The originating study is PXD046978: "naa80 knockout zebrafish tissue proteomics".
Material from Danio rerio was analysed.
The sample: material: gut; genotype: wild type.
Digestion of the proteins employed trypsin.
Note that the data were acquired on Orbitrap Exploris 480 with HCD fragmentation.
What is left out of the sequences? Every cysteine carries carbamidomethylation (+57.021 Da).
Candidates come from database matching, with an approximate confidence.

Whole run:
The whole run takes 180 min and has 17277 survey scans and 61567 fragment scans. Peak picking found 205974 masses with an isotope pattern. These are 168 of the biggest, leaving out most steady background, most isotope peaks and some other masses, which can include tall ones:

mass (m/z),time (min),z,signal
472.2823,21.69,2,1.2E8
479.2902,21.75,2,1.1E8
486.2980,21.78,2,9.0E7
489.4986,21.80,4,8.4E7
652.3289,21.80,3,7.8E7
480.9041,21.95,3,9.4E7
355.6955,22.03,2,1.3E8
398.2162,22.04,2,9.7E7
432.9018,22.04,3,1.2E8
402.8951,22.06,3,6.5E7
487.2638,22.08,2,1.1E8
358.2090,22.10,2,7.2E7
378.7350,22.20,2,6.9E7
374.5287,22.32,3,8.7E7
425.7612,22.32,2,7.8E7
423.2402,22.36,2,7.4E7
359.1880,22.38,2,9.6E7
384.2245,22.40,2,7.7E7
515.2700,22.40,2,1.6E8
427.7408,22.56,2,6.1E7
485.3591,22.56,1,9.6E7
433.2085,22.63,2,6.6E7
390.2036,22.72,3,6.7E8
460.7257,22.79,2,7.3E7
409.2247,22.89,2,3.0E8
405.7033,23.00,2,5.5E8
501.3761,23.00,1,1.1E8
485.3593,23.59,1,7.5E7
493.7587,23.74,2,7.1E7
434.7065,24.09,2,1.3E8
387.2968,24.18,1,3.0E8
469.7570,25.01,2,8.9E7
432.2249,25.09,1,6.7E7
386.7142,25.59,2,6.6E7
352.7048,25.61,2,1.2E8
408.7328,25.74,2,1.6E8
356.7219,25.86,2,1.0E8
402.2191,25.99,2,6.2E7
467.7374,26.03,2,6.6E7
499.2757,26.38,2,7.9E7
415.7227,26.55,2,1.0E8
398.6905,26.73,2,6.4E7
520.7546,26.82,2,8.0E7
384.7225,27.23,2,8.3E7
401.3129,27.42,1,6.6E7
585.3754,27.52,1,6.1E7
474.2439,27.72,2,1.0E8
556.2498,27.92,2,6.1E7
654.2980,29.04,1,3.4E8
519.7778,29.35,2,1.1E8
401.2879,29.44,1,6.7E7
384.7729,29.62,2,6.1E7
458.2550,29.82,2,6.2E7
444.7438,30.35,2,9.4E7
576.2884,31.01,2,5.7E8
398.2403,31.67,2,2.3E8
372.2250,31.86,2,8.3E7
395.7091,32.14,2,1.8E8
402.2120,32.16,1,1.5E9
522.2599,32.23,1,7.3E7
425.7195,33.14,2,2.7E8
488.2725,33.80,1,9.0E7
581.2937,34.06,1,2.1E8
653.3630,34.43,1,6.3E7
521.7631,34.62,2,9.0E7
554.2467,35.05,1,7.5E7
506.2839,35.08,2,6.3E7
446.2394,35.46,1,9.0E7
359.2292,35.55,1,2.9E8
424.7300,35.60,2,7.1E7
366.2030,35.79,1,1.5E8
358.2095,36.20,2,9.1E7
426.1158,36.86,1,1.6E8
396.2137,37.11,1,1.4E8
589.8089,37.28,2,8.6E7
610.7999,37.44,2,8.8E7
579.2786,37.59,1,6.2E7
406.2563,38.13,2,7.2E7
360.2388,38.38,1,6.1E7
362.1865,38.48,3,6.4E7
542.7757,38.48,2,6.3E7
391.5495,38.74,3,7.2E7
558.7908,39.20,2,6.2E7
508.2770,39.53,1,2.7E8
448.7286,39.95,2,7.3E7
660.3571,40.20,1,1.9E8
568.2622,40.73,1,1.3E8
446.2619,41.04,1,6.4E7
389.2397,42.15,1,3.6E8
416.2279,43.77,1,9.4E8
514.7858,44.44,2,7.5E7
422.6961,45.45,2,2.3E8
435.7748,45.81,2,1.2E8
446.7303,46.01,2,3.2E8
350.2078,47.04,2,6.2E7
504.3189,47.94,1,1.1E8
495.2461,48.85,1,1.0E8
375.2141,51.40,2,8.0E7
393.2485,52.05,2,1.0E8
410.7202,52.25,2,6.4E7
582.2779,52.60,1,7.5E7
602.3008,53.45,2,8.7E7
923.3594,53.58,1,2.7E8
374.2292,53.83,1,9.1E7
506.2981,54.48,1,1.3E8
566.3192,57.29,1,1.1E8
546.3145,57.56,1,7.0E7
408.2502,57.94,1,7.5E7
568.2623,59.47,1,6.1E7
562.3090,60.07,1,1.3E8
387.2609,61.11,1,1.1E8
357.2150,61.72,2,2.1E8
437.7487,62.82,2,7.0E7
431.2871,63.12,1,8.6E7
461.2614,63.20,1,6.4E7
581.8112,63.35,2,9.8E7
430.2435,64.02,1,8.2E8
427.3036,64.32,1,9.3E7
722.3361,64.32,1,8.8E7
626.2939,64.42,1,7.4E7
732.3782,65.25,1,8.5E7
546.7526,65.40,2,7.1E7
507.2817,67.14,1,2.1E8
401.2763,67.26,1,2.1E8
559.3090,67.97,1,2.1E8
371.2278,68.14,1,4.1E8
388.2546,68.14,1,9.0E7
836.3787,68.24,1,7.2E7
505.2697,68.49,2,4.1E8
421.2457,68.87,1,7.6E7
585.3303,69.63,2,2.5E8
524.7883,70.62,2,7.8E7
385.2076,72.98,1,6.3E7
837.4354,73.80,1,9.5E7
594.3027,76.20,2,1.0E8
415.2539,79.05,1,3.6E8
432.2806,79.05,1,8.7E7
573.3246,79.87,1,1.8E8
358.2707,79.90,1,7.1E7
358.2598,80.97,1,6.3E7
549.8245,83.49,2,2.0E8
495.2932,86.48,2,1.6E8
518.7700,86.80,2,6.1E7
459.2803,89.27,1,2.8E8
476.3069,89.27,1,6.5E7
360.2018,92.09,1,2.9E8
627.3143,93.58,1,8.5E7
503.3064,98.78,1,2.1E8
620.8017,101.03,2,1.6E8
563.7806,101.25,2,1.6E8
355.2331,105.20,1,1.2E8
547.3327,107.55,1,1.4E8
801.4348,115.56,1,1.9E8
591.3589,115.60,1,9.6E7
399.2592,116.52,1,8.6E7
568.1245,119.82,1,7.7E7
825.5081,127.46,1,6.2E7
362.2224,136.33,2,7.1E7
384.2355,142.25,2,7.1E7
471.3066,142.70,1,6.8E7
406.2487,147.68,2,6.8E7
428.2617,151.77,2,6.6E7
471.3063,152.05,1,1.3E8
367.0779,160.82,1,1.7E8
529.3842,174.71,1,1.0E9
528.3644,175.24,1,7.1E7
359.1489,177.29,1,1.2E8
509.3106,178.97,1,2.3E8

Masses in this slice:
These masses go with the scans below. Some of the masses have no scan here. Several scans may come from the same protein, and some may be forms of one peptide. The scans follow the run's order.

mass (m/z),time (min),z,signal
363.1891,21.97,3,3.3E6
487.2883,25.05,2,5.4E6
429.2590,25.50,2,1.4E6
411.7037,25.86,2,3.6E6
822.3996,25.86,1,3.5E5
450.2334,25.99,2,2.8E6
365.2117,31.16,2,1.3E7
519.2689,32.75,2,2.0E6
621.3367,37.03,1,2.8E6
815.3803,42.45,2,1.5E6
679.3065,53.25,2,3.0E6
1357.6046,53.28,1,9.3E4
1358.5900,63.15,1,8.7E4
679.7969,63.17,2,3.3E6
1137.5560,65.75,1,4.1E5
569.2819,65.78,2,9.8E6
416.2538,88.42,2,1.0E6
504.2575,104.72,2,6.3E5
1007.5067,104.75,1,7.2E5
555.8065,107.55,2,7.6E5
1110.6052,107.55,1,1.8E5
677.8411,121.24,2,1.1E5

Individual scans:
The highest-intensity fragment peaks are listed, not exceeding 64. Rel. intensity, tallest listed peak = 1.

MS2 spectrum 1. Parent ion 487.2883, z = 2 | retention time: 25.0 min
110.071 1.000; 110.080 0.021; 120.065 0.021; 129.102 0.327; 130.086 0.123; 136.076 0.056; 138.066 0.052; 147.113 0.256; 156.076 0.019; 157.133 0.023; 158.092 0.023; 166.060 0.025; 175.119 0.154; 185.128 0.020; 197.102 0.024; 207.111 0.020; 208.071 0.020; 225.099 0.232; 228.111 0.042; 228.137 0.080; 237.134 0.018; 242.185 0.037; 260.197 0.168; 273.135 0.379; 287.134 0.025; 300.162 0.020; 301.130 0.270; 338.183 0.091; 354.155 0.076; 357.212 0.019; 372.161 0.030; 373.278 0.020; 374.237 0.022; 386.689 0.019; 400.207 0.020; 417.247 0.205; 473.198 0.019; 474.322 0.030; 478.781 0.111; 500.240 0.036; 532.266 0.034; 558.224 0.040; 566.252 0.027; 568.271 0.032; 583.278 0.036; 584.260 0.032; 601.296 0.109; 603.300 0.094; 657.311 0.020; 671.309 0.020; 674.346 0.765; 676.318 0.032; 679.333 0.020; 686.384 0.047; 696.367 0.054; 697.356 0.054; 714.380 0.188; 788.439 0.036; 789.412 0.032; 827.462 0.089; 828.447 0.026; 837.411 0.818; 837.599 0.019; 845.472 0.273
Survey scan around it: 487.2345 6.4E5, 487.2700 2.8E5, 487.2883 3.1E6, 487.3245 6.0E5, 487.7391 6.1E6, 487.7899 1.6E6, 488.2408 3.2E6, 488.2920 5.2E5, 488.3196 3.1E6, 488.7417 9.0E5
Assigned peaks:
| m/z | ion |
|---|---|
| 129.102 | y1-H2O |
| 845.472 | y8 |
| 147.113 | y1 |
| 714.380 | b7 |
| 260.197 | y2 |
| 130.086 | y1-NH3 |
| 478.781 | prec-NH3 2+ |
| 601.296 | b6 |
| 827.462 | b8 |
| 697.356 | b7-NH3 |
| 696.367 | b7-H2O |
| 686.384 | a7 |
| 242.185 | y2-H2O |
| 788.439 | y7 |
| 583.278 | b6-H2O |
| 500.240 | b5 |
| 584.260 | b6-NH3 |
| 474.322 | y4 |
| 828.447 | y8-NH3 |
| 373.278 | y3 |
| 300.162 | b3 |
Match: KGNAETILK
Confidence in the match: firm, 99%
Source protein: Apolipoprotein Bb, tandem duplicate 1 isoform X1 (apobb.1, A0A8M2B7H0)

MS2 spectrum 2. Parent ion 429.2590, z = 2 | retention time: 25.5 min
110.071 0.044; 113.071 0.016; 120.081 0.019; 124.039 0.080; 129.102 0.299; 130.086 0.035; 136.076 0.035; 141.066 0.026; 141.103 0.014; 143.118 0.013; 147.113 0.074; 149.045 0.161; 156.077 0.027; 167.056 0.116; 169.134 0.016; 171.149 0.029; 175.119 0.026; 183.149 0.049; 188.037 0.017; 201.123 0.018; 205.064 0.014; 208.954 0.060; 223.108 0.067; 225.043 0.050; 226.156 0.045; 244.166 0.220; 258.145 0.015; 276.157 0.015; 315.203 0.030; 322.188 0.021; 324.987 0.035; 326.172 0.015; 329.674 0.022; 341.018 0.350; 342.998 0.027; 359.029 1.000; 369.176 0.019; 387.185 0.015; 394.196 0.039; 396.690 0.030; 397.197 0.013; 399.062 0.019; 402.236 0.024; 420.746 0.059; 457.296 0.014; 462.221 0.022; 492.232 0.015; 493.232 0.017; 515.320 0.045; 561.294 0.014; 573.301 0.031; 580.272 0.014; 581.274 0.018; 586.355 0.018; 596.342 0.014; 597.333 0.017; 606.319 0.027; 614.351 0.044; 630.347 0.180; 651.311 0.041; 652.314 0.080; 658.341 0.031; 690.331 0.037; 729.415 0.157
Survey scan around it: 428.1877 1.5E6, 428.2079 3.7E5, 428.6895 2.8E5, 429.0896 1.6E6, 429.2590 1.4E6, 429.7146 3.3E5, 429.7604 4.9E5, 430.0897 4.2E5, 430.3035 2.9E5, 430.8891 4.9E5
Assigned peaks:
| m/z | ion |
|---|---|
| 129.102 | y1-H2O |
| 244.166 | y2 |
| 630.347 | y6 |
| 729.415 | y7 |
| 147.113 | y1 |
| 420.746 | prec-NH3 2+ |
| 226.156 | y2-H2O |
| 515.320 | y5 |
| 614.351 | b6 |
| 130.086 | y1-NH3 |
| 315.203 | y3 |
| 402.236 | y4 |
| 586.355 | a6 |
| 387.185 | internal DLSA |
| 326.172 | b3-NH3 |
| 596.342 | b6-H2O |
Match: KVDLSAPK
Confidence in the match: firm, 99%
Source protein: Apolipoprotein Bb, tandem duplicate 1 isoform X1 (apobb.1, A0A8M2B7H0)

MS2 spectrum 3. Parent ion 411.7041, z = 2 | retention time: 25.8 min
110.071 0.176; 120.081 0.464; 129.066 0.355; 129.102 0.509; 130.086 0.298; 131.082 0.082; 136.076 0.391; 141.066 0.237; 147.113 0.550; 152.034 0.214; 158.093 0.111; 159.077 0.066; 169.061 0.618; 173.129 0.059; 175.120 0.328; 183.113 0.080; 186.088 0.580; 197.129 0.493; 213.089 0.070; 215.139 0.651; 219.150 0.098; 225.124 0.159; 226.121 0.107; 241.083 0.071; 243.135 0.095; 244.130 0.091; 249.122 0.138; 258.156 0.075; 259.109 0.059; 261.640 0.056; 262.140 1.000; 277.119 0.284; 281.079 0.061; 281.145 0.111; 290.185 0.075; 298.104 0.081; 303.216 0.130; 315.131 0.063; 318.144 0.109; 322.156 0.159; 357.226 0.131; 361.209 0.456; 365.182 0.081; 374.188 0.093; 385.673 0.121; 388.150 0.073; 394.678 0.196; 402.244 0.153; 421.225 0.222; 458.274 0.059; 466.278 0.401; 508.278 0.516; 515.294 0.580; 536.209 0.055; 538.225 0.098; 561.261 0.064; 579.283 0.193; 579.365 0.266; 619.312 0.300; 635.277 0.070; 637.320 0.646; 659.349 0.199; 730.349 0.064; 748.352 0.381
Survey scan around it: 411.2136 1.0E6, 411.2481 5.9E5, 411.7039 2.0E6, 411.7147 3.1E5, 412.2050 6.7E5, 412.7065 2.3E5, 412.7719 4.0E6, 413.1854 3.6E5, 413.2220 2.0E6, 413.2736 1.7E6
Assigned peaks:
| m/z | ion |
|---|---|
| 262.140 | y2 |
| 637.320 | y5 |
| 169.061 | b2-NH3 |
| 186.088 | b2 |
| 147.113 | y1 |
| 508.278 | y4 |
| 129.102 | y1-H2O |
| 120.081 | imm F |
| 361.209 | y3 |
| 748.352 | y6-NH3 |
| 619.312 | y5-H2O |
| 130.086 | y1-NH3 |
| 277.119 | internal EF |
| 249.122 | internal EF-CO |
| 158.093 | a2 |
| 374.188 | y6-H2O 2+ |
| 244.130 | y2-H2O |
| 298.104 | b3-NH3 |
| 315.131 | b3 |
| 259.109 | internal EF-H2O |
Match: GQEFVDK
Confidence in the match: firm, 99%
Source protein: Apolipoprotein Bb, tandem duplicate 1 isoform X1 (apobb.1, A0A8M2B7H0)

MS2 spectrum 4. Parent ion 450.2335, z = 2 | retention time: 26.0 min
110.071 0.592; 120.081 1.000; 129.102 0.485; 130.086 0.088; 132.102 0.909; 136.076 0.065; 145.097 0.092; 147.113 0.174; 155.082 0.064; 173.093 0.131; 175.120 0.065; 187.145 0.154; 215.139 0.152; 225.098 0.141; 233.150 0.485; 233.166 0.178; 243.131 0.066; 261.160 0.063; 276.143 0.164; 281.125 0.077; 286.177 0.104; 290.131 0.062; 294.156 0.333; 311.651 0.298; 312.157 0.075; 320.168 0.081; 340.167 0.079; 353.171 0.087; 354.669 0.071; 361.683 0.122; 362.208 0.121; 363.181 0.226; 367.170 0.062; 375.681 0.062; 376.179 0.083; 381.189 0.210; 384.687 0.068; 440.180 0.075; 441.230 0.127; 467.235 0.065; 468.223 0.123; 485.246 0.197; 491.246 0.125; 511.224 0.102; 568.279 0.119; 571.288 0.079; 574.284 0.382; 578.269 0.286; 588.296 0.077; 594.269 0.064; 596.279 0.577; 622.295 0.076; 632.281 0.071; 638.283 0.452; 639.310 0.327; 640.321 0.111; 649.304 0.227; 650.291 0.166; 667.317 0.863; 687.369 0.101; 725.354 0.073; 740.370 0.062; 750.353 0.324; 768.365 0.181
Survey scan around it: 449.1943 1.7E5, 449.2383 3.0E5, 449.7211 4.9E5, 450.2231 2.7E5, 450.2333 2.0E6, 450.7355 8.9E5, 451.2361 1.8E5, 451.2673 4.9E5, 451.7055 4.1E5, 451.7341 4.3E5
Assigned peaks:
| m/z | ion |
|---|---|
| 132.102 | y1 |
| 667.317 | b7 |
| 110.071 | imm H |
| 596.279 | b6 |
| 129.102 | a2 |
| 233.150 | y2 |
| 294.156 | b3 |
| 750.353 | b8-H2O |
| 578.269 | b6-H2O |
| 649.304 | b7-H2O |
| 363.181 | b4-H2O |
| 381.189 | b4 |
| 768.365 | b8 |
| 650.291 | b7-NH3 |
| 276.143 | b3-H2O |
| 215.139 | y2-H2O |
| 225.098 | internal HS |
| 173.093 | internal AT |
| 441.230 | prec-H2O 2+ |
| 468.223 | b5 |
| 286.177 | y3-H2O |
| 145.097 | internal AT-CO |
| 588.296 | y6-H2O |
| 725.354 | y7-H2O |
| 384.687 | b8 2+ |
| 155.082 | internal AT-H2O |
| 290.131 | b6-NH3 2+ |
| 740.370 | a8 |
| 375.681 | b8-H2O 2+ |
Match: GVHSSQATL
Confidence in the match: firm, 99%
Source protein: Apolipoprotein Bb, tandem duplicate 1 isoform X1 (apobb.1, A0A8M2B7H0)

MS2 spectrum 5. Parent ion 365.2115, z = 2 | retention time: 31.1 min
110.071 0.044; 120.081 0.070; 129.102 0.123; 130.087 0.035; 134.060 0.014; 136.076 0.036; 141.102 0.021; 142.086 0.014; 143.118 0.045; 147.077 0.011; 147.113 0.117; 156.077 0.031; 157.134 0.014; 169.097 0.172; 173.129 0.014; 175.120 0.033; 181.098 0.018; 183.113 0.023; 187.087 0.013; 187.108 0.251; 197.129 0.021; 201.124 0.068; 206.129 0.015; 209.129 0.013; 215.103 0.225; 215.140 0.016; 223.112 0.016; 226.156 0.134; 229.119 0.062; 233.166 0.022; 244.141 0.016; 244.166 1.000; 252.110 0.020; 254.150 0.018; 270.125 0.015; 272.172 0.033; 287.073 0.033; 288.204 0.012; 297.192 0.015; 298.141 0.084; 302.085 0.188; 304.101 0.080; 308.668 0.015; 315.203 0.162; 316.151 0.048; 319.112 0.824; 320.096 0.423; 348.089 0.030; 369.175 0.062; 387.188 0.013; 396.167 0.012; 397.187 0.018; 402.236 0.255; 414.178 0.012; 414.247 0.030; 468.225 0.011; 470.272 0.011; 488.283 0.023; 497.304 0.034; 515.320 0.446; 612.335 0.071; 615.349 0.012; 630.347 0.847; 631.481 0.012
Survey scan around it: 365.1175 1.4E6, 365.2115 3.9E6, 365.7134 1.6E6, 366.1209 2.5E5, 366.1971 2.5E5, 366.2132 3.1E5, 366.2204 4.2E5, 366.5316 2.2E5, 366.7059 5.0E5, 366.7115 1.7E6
Against scan 2, the neutral mass is about 128.10 Da lighter. Shared peaks include that scan's y1, y2, y3, y4, y5 and y6.
Assigned peaks:
| m/z | ion |
|---|---|
| 244.166 | y2 |
| 630.347 | y6 |
| 515.320 | y5 |
| 402.236 | y4 |
| 187.108 | a2 |
| 215.103 | b2 |
| 169.097 | internal AP |
| 315.203 | y3 |
| 226.156 | y2-H2O |
| 129.102 | y1-H2O |
| 147.113 | y1 |
| 298.141 | internal DLS-H2O |
| 612.335 | y6-H2O |
| 201.124 | internal LS |
| 229.119 | internal DL |
| 316.151 | internal DLS |
| 130.087 | y1-NH3 |
| 497.304 | y5-H2O |
| 183.113 | internal LS-H2O |
| 141.102 | internal AP-CO |
| 297.192 | y3-H2O |
| 173.129 | internal LS-CO |
| 387.188 | internal DLSA |
Match: VDLSAPK
Confidence in the match: good, 95%
Source protein: Apolipoprotein Bb, tandem duplicate 1 isoform X1 (apobb.1, A0A8M2B7H0)

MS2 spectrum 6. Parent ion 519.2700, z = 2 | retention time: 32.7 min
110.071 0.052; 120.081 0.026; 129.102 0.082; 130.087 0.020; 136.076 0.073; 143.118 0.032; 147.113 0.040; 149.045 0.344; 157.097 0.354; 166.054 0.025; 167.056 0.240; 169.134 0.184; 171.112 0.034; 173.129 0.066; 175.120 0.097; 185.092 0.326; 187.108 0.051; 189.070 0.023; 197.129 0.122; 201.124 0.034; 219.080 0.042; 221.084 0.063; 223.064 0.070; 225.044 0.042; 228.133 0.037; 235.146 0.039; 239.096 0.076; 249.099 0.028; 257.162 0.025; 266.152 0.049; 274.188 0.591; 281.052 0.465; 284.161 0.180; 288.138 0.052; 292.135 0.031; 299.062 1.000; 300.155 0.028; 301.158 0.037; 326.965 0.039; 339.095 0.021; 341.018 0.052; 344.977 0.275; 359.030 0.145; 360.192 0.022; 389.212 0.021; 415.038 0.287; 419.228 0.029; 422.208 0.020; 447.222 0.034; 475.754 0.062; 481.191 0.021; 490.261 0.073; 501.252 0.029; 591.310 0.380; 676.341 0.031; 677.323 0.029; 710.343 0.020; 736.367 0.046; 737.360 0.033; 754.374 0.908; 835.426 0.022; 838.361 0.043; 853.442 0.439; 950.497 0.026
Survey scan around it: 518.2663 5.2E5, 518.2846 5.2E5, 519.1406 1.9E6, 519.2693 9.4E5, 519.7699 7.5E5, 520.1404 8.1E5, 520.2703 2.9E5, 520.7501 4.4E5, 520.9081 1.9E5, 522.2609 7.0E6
Assigned peaks:
| m/z | ion |
|---|---|
| 754.374 | y6 |
| 274.188 | y2 |
| 853.442 | y7 |
| 591.310 | y5 |
| 157.097 | a2 |
| 185.092 | b2 |
| 169.134 | internal PV-CO |
| 284.161 | b3 |
| 197.129 | internal PV |
| 175.120 | y1 |
| 136.076 | imm Y |
| 490.261 | y4 |
| 475.754 | y8 2+ |
| 266.152 | b3-H2O |
| 736.367 | y6-H2O |
| 447.222 | b4 |
| 419.228 | a4 |
| 950.497 | y8 |
| 257.162 | y2-NH3 |
| 835.426 | y7-H2O |
| 360.192 | internal PVY |
| 481.191 | internal YTTD |
| 389.212 | y3 |
Match: SPVYTTDVR
Confidence in the match: firm, 99%
Source protein: Apolipoprotein Bb, tandem duplicate 1 isoform X1 (apobb.1, A0A8M2B7H0)

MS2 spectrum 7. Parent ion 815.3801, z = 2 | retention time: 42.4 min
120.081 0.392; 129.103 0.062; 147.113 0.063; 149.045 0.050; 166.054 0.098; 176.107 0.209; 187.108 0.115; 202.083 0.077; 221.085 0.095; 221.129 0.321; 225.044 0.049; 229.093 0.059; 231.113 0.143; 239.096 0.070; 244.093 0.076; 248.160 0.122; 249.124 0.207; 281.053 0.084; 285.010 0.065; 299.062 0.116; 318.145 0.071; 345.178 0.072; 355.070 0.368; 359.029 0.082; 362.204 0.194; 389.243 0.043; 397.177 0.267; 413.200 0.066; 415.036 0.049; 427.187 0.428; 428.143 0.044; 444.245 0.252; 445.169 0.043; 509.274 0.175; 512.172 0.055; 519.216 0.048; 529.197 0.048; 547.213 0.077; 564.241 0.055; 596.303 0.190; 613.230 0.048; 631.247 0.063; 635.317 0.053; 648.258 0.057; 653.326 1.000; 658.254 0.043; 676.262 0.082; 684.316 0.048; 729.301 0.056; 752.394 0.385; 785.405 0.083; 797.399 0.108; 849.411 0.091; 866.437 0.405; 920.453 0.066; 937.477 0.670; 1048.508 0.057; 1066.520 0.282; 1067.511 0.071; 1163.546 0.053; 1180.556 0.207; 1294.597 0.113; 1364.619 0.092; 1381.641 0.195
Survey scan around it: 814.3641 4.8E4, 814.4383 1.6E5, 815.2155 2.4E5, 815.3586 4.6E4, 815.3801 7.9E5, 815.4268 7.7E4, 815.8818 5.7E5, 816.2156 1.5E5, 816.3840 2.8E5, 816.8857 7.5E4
Assigned peaks:
| m/z | ion |
|---|---|
| 653.326 | y6 |
| 937.477 | y9 |
| 866.437 | y8 |
| 120.081 | imm F |
| 752.394 | y7 |
| 221.129 | a2 |
| 1066.520 | y10 |
| 249.124 | b2 |
| 1180.556 | y11 |
| 1381.641 | y13 |
| 362.204 | y3 |
| 596.303 | y5 |
| 509.274 | y4 |
| 231.113 | b2-H2O |
| 248.160 | y2 |
| 1294.597 | y12 |
| 1364.619 | y13-NH3 |
| 849.411 | y8-NH3 |
| 676.262 | b6-NH3 |
| 202.083 | internal SN |
| 547.213 | b5-NH3 |
| 244.093 | internal NE |
| 345.178 | y3-NH3 |
| 318.145 | b3-H2O |
| 920.453 | y9-NH3 |
| 147.113 | y1 |
| 129.103 | y1-H2O |
| 229.093 | internal NN |
| 1048.508 | y10-H2O |
| 564.241 | b5 |
| 635.317 | y6-H2O |
| 1163.546 | y11-NH3 |
| 445.169 | internal SNNE |
Match: FTSNNEANVGSFNTK
Confidence in the match: firm, 99%
Source protein: Apolipoprotein Bb, tandem duplicate 1 isoform X1 (apobb.1, A0A8M2B7H0)

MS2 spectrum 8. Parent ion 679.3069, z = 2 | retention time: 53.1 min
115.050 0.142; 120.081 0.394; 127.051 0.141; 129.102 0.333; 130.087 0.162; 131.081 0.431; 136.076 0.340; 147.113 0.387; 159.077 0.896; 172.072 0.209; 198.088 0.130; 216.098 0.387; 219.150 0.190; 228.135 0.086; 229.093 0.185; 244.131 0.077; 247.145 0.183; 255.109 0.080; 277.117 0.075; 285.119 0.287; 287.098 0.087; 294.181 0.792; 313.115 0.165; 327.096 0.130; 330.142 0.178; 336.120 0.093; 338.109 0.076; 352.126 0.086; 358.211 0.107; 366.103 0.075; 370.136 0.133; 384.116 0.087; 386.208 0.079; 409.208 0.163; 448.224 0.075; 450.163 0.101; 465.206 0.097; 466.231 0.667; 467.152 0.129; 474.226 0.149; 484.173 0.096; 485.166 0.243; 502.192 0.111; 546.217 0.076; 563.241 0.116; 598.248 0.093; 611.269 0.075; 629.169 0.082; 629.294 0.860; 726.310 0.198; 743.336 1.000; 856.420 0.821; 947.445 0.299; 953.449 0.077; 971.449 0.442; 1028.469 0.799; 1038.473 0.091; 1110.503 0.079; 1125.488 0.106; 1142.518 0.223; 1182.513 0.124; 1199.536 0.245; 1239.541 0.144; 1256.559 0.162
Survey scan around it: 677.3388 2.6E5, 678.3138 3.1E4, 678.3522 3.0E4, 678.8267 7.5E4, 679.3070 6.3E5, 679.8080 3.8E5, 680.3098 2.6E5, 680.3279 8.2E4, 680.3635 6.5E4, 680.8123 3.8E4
Assigned peaks:
| m/z | ion |
|---|---|
| 743.336 | y6 |
| 159.077 | b2 |
| 629.294 | y5 |
| 856.420 | y7 |
| 1028.469 | y9 |
| 294.181 | y2 |
| 466.231 | y4 |
| 971.449 | y8 |
| 131.081 | a2 |
| 120.081 | imm F |
| 216.098 | b3 |
| 147.113 | y1 |
| 136.076 | imm Y |
| 129.102 | y1-H2O |
| 1199.536 | y11 |
| 485.166 | b6-NH3 |
| 1142.518 | y10 |
| 172.072 | internal GN |
| 726.310 | y6-NH3 |
| 229.093 | internal GGN |
| 330.142 | b4 |
| 313.115 | b4-NH3 |
| 409.208 | y3 |
| 1256.559 | y12 |
| 130.087 | y1-NH3 |
| 1239.541 | y12-NH3 |
| 115.050 | internal GG |
| 370.136 | b5-NH3 |
| 198.088 | b3-H2O |
| 1182.513 | y11-NH3 |
| 563.241 | y10-NH3 2+ |
| 502.192 | b6 |
| 1125.488 | y10-NH3 |
| 450.163 | internal NYGD |
| 336.120 | internal YGD |
| 598.248 | b7-NH3 |
| 287.098 | internal NGD |
| 228.135 | internal LN |
| 448.224 | y4-H2O |
Match: TGGNGDLNYGDFK
Confidence in the match: firm, 99%
Source protein: Apolipoprotein Bb, tandem duplicate 1 isoform X1 (apobb.1, A0A8M2B7H0)

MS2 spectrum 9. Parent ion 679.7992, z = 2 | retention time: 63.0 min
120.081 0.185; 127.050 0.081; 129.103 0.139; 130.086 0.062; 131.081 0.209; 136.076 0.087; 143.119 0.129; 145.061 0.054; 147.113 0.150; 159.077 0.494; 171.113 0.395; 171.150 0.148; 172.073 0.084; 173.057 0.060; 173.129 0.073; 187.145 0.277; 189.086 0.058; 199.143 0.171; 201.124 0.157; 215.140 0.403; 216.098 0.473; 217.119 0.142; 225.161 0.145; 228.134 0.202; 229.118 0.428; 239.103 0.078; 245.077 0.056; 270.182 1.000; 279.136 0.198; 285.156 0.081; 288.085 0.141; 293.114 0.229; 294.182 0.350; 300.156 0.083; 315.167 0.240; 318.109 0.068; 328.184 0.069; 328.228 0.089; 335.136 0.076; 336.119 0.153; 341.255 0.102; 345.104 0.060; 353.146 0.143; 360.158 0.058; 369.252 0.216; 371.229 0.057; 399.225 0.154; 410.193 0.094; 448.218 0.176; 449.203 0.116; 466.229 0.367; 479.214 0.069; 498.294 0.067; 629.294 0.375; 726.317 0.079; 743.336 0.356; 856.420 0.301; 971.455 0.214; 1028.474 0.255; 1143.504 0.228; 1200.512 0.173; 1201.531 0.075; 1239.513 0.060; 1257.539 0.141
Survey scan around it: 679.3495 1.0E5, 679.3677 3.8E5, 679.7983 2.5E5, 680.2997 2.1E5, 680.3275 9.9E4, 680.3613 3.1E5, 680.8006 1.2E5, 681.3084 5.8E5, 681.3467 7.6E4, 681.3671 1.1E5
Against scan 8, the neutral mass is about 0.98 Da heavier. Recurring here: that scan's y1, y2, y4, y5, y6, y7, y8 and y9. Shifted by that mass: scan 8's y10 to 1143.504, y11 to 1200.512, y12 to 1257.539.
Assigned peaks:
| m/z | ion |
|---|---|
| 159.077 | b2 |
| 216.098 | b3 |
| 229.118 | internal DL |
| 629.294 | y5 |
| 466.229 | y4 |
| 743.336 | y6 |
| 294.182 | y2 |
| 856.420 | y7 |
| 1028.474 | y9 |
| 1143.504 | y10 |
| 971.455 | y8 |
| 131.081 | a2 |
| 228.134 | internal LN |
| 120.081 | imm F |
| 448.218 | y4-H2O |
| 1200.512 | y11 |
| 201.124 | internal DL-CO |
| 336.119 | internal YGD |
| 147.113 | y1 |
| 288.085 | internal N[Deamidated]GD |
| 1257.539 | y12 |
| 129.103 | y1-H2O |
| 449.203 | y4-NH3 |
| 136.076 | imm Y |
| 726.317 | y6-NH3 |
| 335.136 | internal NYG |
| 130.086 | y1-NH3 |
| 345.104 | internal GN[Deamidated]GD |
| 173.057 | internal GN[Deamidated] |
| 145.061 | internal GN[Deamidated]-CO |
Match: TGGN[Deamidated]GDLNYGDFK
Confidence in the match: firm, 99%
Source protein: Apolipoprotein Bb, tandem duplicate 1 isoform X1 (apobb.1, A0A8M2B7H0)

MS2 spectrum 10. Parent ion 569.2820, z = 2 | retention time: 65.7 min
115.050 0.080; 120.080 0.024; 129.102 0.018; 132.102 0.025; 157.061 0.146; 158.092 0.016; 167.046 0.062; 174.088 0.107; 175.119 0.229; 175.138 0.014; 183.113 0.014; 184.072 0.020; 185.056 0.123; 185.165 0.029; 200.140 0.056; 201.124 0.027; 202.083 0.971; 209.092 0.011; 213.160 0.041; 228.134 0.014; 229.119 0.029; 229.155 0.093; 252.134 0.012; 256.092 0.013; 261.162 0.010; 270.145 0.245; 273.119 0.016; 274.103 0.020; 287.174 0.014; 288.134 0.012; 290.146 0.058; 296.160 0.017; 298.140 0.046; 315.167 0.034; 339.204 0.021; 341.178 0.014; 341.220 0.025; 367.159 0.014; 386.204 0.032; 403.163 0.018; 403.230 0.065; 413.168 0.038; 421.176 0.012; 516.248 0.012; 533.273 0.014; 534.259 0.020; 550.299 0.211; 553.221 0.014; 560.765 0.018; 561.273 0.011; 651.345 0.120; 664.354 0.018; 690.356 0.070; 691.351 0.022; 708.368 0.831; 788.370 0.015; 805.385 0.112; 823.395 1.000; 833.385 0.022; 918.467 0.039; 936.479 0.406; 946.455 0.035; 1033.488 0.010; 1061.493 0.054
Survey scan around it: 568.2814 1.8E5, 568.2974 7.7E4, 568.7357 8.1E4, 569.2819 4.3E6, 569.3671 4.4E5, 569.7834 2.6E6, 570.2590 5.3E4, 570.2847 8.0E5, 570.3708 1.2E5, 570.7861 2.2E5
Assigned peaks:
| m/z | ion |
|---|---|
| 823.395 | y7 |
| 202.083 | b2 |
| 708.368 | y6 |
| 936.479 | y8 |
| 175.119 | y1 |
| 550.299 | y4 |
| 185.056 | b2-NH3 |
| 651.345 | y5 |
| 805.385 | y7-H2O |
| 174.088 | a2 |
| 690.356 | y6-H2O |
| 403.230 | y3 |
| 290.146 | y2 |
| 200.140 | internal NI-CO |
| 298.140 | b3-NH3 |
| 918.467 | y8-H2O |
| 413.168 | b4-NH3 |
| 315.167 | b3 |
| 386.204 | y3-NH3 |
| 229.119 | internal ID |
| 201.124 | internal ID-CO |
| 120.080 | imm F |
| 274.103 | internal DGT |
| 184.072 | b2-H2O |
| 560.765 | prec-NH3 2+ |
| 158.092 | y1-NH3 |
| 273.119 | y2-NH3 |
| 287.174 | a3 |
| 533.273 | y4-NH3 |
| 228.134 | internal NI |
| 256.092 | internal DGT-H2O |
| 261.162 | internal FL |
| 1033.488 | y9-NH3 |
Match: SNIDGTFLDR
Confidence in the match: firm, 99%
Source protein: Apolipoprotein Bb, tandem duplicate 1 isoform X1 (apobb.1, A0A8M2B7H0)

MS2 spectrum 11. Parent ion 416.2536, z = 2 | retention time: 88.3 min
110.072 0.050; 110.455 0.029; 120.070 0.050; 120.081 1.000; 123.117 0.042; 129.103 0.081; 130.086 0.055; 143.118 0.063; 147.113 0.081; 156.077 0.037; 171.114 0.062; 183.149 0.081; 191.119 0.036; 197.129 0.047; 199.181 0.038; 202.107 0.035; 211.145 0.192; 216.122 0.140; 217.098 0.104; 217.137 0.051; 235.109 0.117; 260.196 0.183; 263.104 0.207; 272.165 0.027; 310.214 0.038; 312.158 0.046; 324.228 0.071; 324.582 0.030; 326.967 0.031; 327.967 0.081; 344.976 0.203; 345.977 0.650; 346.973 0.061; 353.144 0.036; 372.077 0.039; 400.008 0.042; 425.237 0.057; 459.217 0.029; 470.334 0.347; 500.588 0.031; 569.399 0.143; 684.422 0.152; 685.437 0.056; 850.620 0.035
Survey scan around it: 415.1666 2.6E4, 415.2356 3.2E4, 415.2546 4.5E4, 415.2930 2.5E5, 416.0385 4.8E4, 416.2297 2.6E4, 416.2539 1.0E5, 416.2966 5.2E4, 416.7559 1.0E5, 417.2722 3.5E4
Assigned peaks:
| m/z | ion |
|---|---|
| 120.081 | imm F |
| 470.334 | y4 |
| 263.104 | b2 |
| 211.145 | internal PI |
| 260.196 | y2 |
| 684.422 | y6 |
| 569.399 | y5 |
| 235.109 | a2 |
| 183.149 | internal PI-CO |
| 129.103 | y1-H2O |
| 147.113 | y1 |
| 324.228 | internal PII |
| 425.237 | internal DVPI |
| 130.086 | y1-NH3 |
| 197.129 | internal VP |
| 310.214 | internal VPI |
| 459.217 | b4 |
Match: FDVPIIK
Confidence in the match: firm, 99%
Source protein: Apolipoprotein Bb, tandem duplicate 1 isoform X1 (apobb.1, A0A8M2B7H0)

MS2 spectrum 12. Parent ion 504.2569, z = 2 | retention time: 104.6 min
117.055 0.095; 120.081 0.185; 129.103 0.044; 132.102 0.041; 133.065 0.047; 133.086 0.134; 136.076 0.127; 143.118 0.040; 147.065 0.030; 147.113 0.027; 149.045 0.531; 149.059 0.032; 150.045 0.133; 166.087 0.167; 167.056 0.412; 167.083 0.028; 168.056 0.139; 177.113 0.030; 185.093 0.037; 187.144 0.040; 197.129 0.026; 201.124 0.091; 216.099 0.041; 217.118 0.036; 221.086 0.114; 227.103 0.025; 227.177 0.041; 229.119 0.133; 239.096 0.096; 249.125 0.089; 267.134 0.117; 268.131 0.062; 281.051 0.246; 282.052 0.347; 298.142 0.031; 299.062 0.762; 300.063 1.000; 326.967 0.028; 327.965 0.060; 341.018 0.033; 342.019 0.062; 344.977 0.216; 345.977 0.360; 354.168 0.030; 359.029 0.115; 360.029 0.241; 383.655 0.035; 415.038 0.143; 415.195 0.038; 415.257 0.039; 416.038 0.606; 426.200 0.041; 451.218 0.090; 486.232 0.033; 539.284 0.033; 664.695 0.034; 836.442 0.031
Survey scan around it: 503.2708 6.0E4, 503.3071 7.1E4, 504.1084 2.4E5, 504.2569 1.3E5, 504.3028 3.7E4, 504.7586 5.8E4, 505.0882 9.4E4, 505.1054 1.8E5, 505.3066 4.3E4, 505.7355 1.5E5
Assigned peaks:
| m/z | ion |
|---|---|
| 120.081 | imm F |
| 166.087 | y1 |
| 229.119 | b2 |
| 267.134 | y2 |
| 201.124 | a2 |
| 451.218 | y4 |
| 249.125 | y2-H2O |
| 539.284 | b5-H2O |
| 354.168 | y3 |
Match: IDLSQPSTF
Confidence in the match: good, 85%
Source protein: Apolipoprotein Bb, tandem duplicate 1 isoform X1 (apobb.1, A0A8M2B7H0)

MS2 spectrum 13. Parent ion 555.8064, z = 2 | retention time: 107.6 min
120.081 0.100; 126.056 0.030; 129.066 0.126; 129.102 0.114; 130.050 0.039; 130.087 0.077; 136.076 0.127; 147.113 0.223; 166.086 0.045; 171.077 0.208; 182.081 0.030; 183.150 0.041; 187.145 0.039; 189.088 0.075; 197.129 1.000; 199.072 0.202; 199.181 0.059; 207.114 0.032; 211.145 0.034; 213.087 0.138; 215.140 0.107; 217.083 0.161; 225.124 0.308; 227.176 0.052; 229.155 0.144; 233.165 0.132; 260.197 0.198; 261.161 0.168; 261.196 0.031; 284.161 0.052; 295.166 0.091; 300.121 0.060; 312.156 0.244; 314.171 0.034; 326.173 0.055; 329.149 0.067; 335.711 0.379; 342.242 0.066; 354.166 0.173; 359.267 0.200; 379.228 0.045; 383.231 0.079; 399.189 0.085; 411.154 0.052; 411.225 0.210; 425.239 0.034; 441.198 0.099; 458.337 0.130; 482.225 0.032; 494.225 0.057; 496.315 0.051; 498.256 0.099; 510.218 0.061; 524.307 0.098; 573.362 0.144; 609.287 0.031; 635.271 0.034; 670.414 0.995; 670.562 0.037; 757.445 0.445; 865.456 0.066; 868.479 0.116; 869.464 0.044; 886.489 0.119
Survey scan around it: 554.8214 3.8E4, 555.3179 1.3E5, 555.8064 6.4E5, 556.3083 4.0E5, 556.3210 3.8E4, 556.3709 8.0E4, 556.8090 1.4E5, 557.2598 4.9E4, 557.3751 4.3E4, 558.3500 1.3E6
Assigned peaks:
| m/z | ion |
|---|---|
| 197.129 | a2 |
| 670.414 | y6 |
| 757.445 | y7 |
| 335.711 | y6 2+ |
| 225.124 | b2 |
| 312.156 | internal PDV |
| 147.113 | y1 |
| 411.225 | internal PDVV |
| 199.072 | internal ES-H2O |
| 359.267 | y3 |
| 260.197 | y2 |
| 354.166 | b3 |
| 217.083 | internal ES |
| 573.362 | y5 |
| 213.087 | internal PD |
| 458.337 | y4 |
| 886.489 | y8 |
| 868.479 | y8-H2O |
| 129.102 | y1-H2O |
| 441.198 | b4 |
| 524.307 | internal PDVVL |
| 399.189 | internal SPDV |
| 130.087 | y1-NH3 |
| 189.088 | internal ES-CO |
| 342.242 | y3-NH3 |
| 300.121 | internal SPD |
| 326.173 | a3 |
| 379.228 | y7 2+ |
| 869.464 | y8-NH3 |
| 635.271 | b6-H2O |
| 314.171 | internal DVV |
| 207.114 | b2-H2O |
Match: [Gln->pyro-Glu]-QIESPDVVLK
Confidence in the match: firm, 99%
Source protein: Apolipoprotein Bb, tandem duplicate 1 isoform X1 (apobb.1, A0A8M2B7H0)

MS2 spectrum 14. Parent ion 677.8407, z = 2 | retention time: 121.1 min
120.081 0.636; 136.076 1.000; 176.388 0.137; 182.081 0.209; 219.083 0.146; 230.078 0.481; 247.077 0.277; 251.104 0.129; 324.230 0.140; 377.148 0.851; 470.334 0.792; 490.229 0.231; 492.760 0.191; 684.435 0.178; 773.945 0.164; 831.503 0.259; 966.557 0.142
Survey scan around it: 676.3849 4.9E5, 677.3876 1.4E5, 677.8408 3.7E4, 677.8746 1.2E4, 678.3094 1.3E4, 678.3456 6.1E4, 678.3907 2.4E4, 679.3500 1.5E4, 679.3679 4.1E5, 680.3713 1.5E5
Assigned peaks:
| m/z | ion |
|---|---|
| 136.076 | imm Y |
| 377.148 | internal NFD |
| 470.334 | y4 |
| 120.081 | imm F |
| 247.077 | b2 |
| 831.503 | y7 |
| 684.435 | y6 |
| 219.083 | a2 |
| 324.230 | internal PII |
Match: MDYNFDVPIIK
Confidence in the match: good, 90%
Source protein: Apolipoprotein Bb, tandem duplicate 1 isoform X1 (apobb.1, A0A8M2B7H0)

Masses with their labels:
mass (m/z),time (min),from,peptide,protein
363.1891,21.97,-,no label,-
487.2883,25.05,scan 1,KGNAETILK,apobb.1
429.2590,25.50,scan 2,KVDLSAPK,apobb.1
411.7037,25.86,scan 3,GQEFVDK,apobb.1
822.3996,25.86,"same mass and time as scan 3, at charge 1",GQEFVDK,apobb.1
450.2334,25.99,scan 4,GVHSSQATL,apobb.1
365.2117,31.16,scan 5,VDLSAPK,apobb.1
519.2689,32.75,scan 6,SPVYTTDVR,apobb.1
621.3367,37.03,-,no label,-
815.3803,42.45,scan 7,FTSNNEANVGSFNTK,apobb.1
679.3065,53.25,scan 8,TGGNGDLNYGDFK,apobb.1
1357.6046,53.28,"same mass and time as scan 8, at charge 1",TGGNGDLNYGDFK,apobb.1
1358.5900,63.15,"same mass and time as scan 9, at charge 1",TGGN[Deamidated]GDLNYGDFK,apobb.1
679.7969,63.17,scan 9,TGGN[Deamidated]GDLNYGDFK,apobb.1
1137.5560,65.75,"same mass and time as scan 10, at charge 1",SNIDGTFLDR,apobb.1
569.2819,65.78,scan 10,SNIDGTFLDR,apobb.1
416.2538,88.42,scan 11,FDVPIIK,apobb.1
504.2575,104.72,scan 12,IDLSQPSTF,apobb.1
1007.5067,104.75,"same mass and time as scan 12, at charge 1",IDLSQPSTF,apobb.1
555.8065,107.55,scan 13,[Gln->pyro-Glu]-QIESPDVVLK,apobb.1
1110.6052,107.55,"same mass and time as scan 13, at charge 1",[Gln->pyro-Glu]-QIESPDVVLK,apobb.1
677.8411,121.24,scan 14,MDYNFDVPIIK,apobb.1

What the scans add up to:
- Scans 1, 2, 3, 4, 5, 6, 7, 8, 9, 10, 11, 12, 13 and 14: 13 peptides of Apolipoprotein Bb, tandem duplicate 1 isoform X1 (apobb.1, A0A8M2B7H0). These scans cover residues 3119-3129, 3133-3141, 3157-3166, 3192-3204, 3228-3251, 3265-3273, 3283-3290, 3301-3309, 3641-3650 and 3663-3669 of its 3739 residues.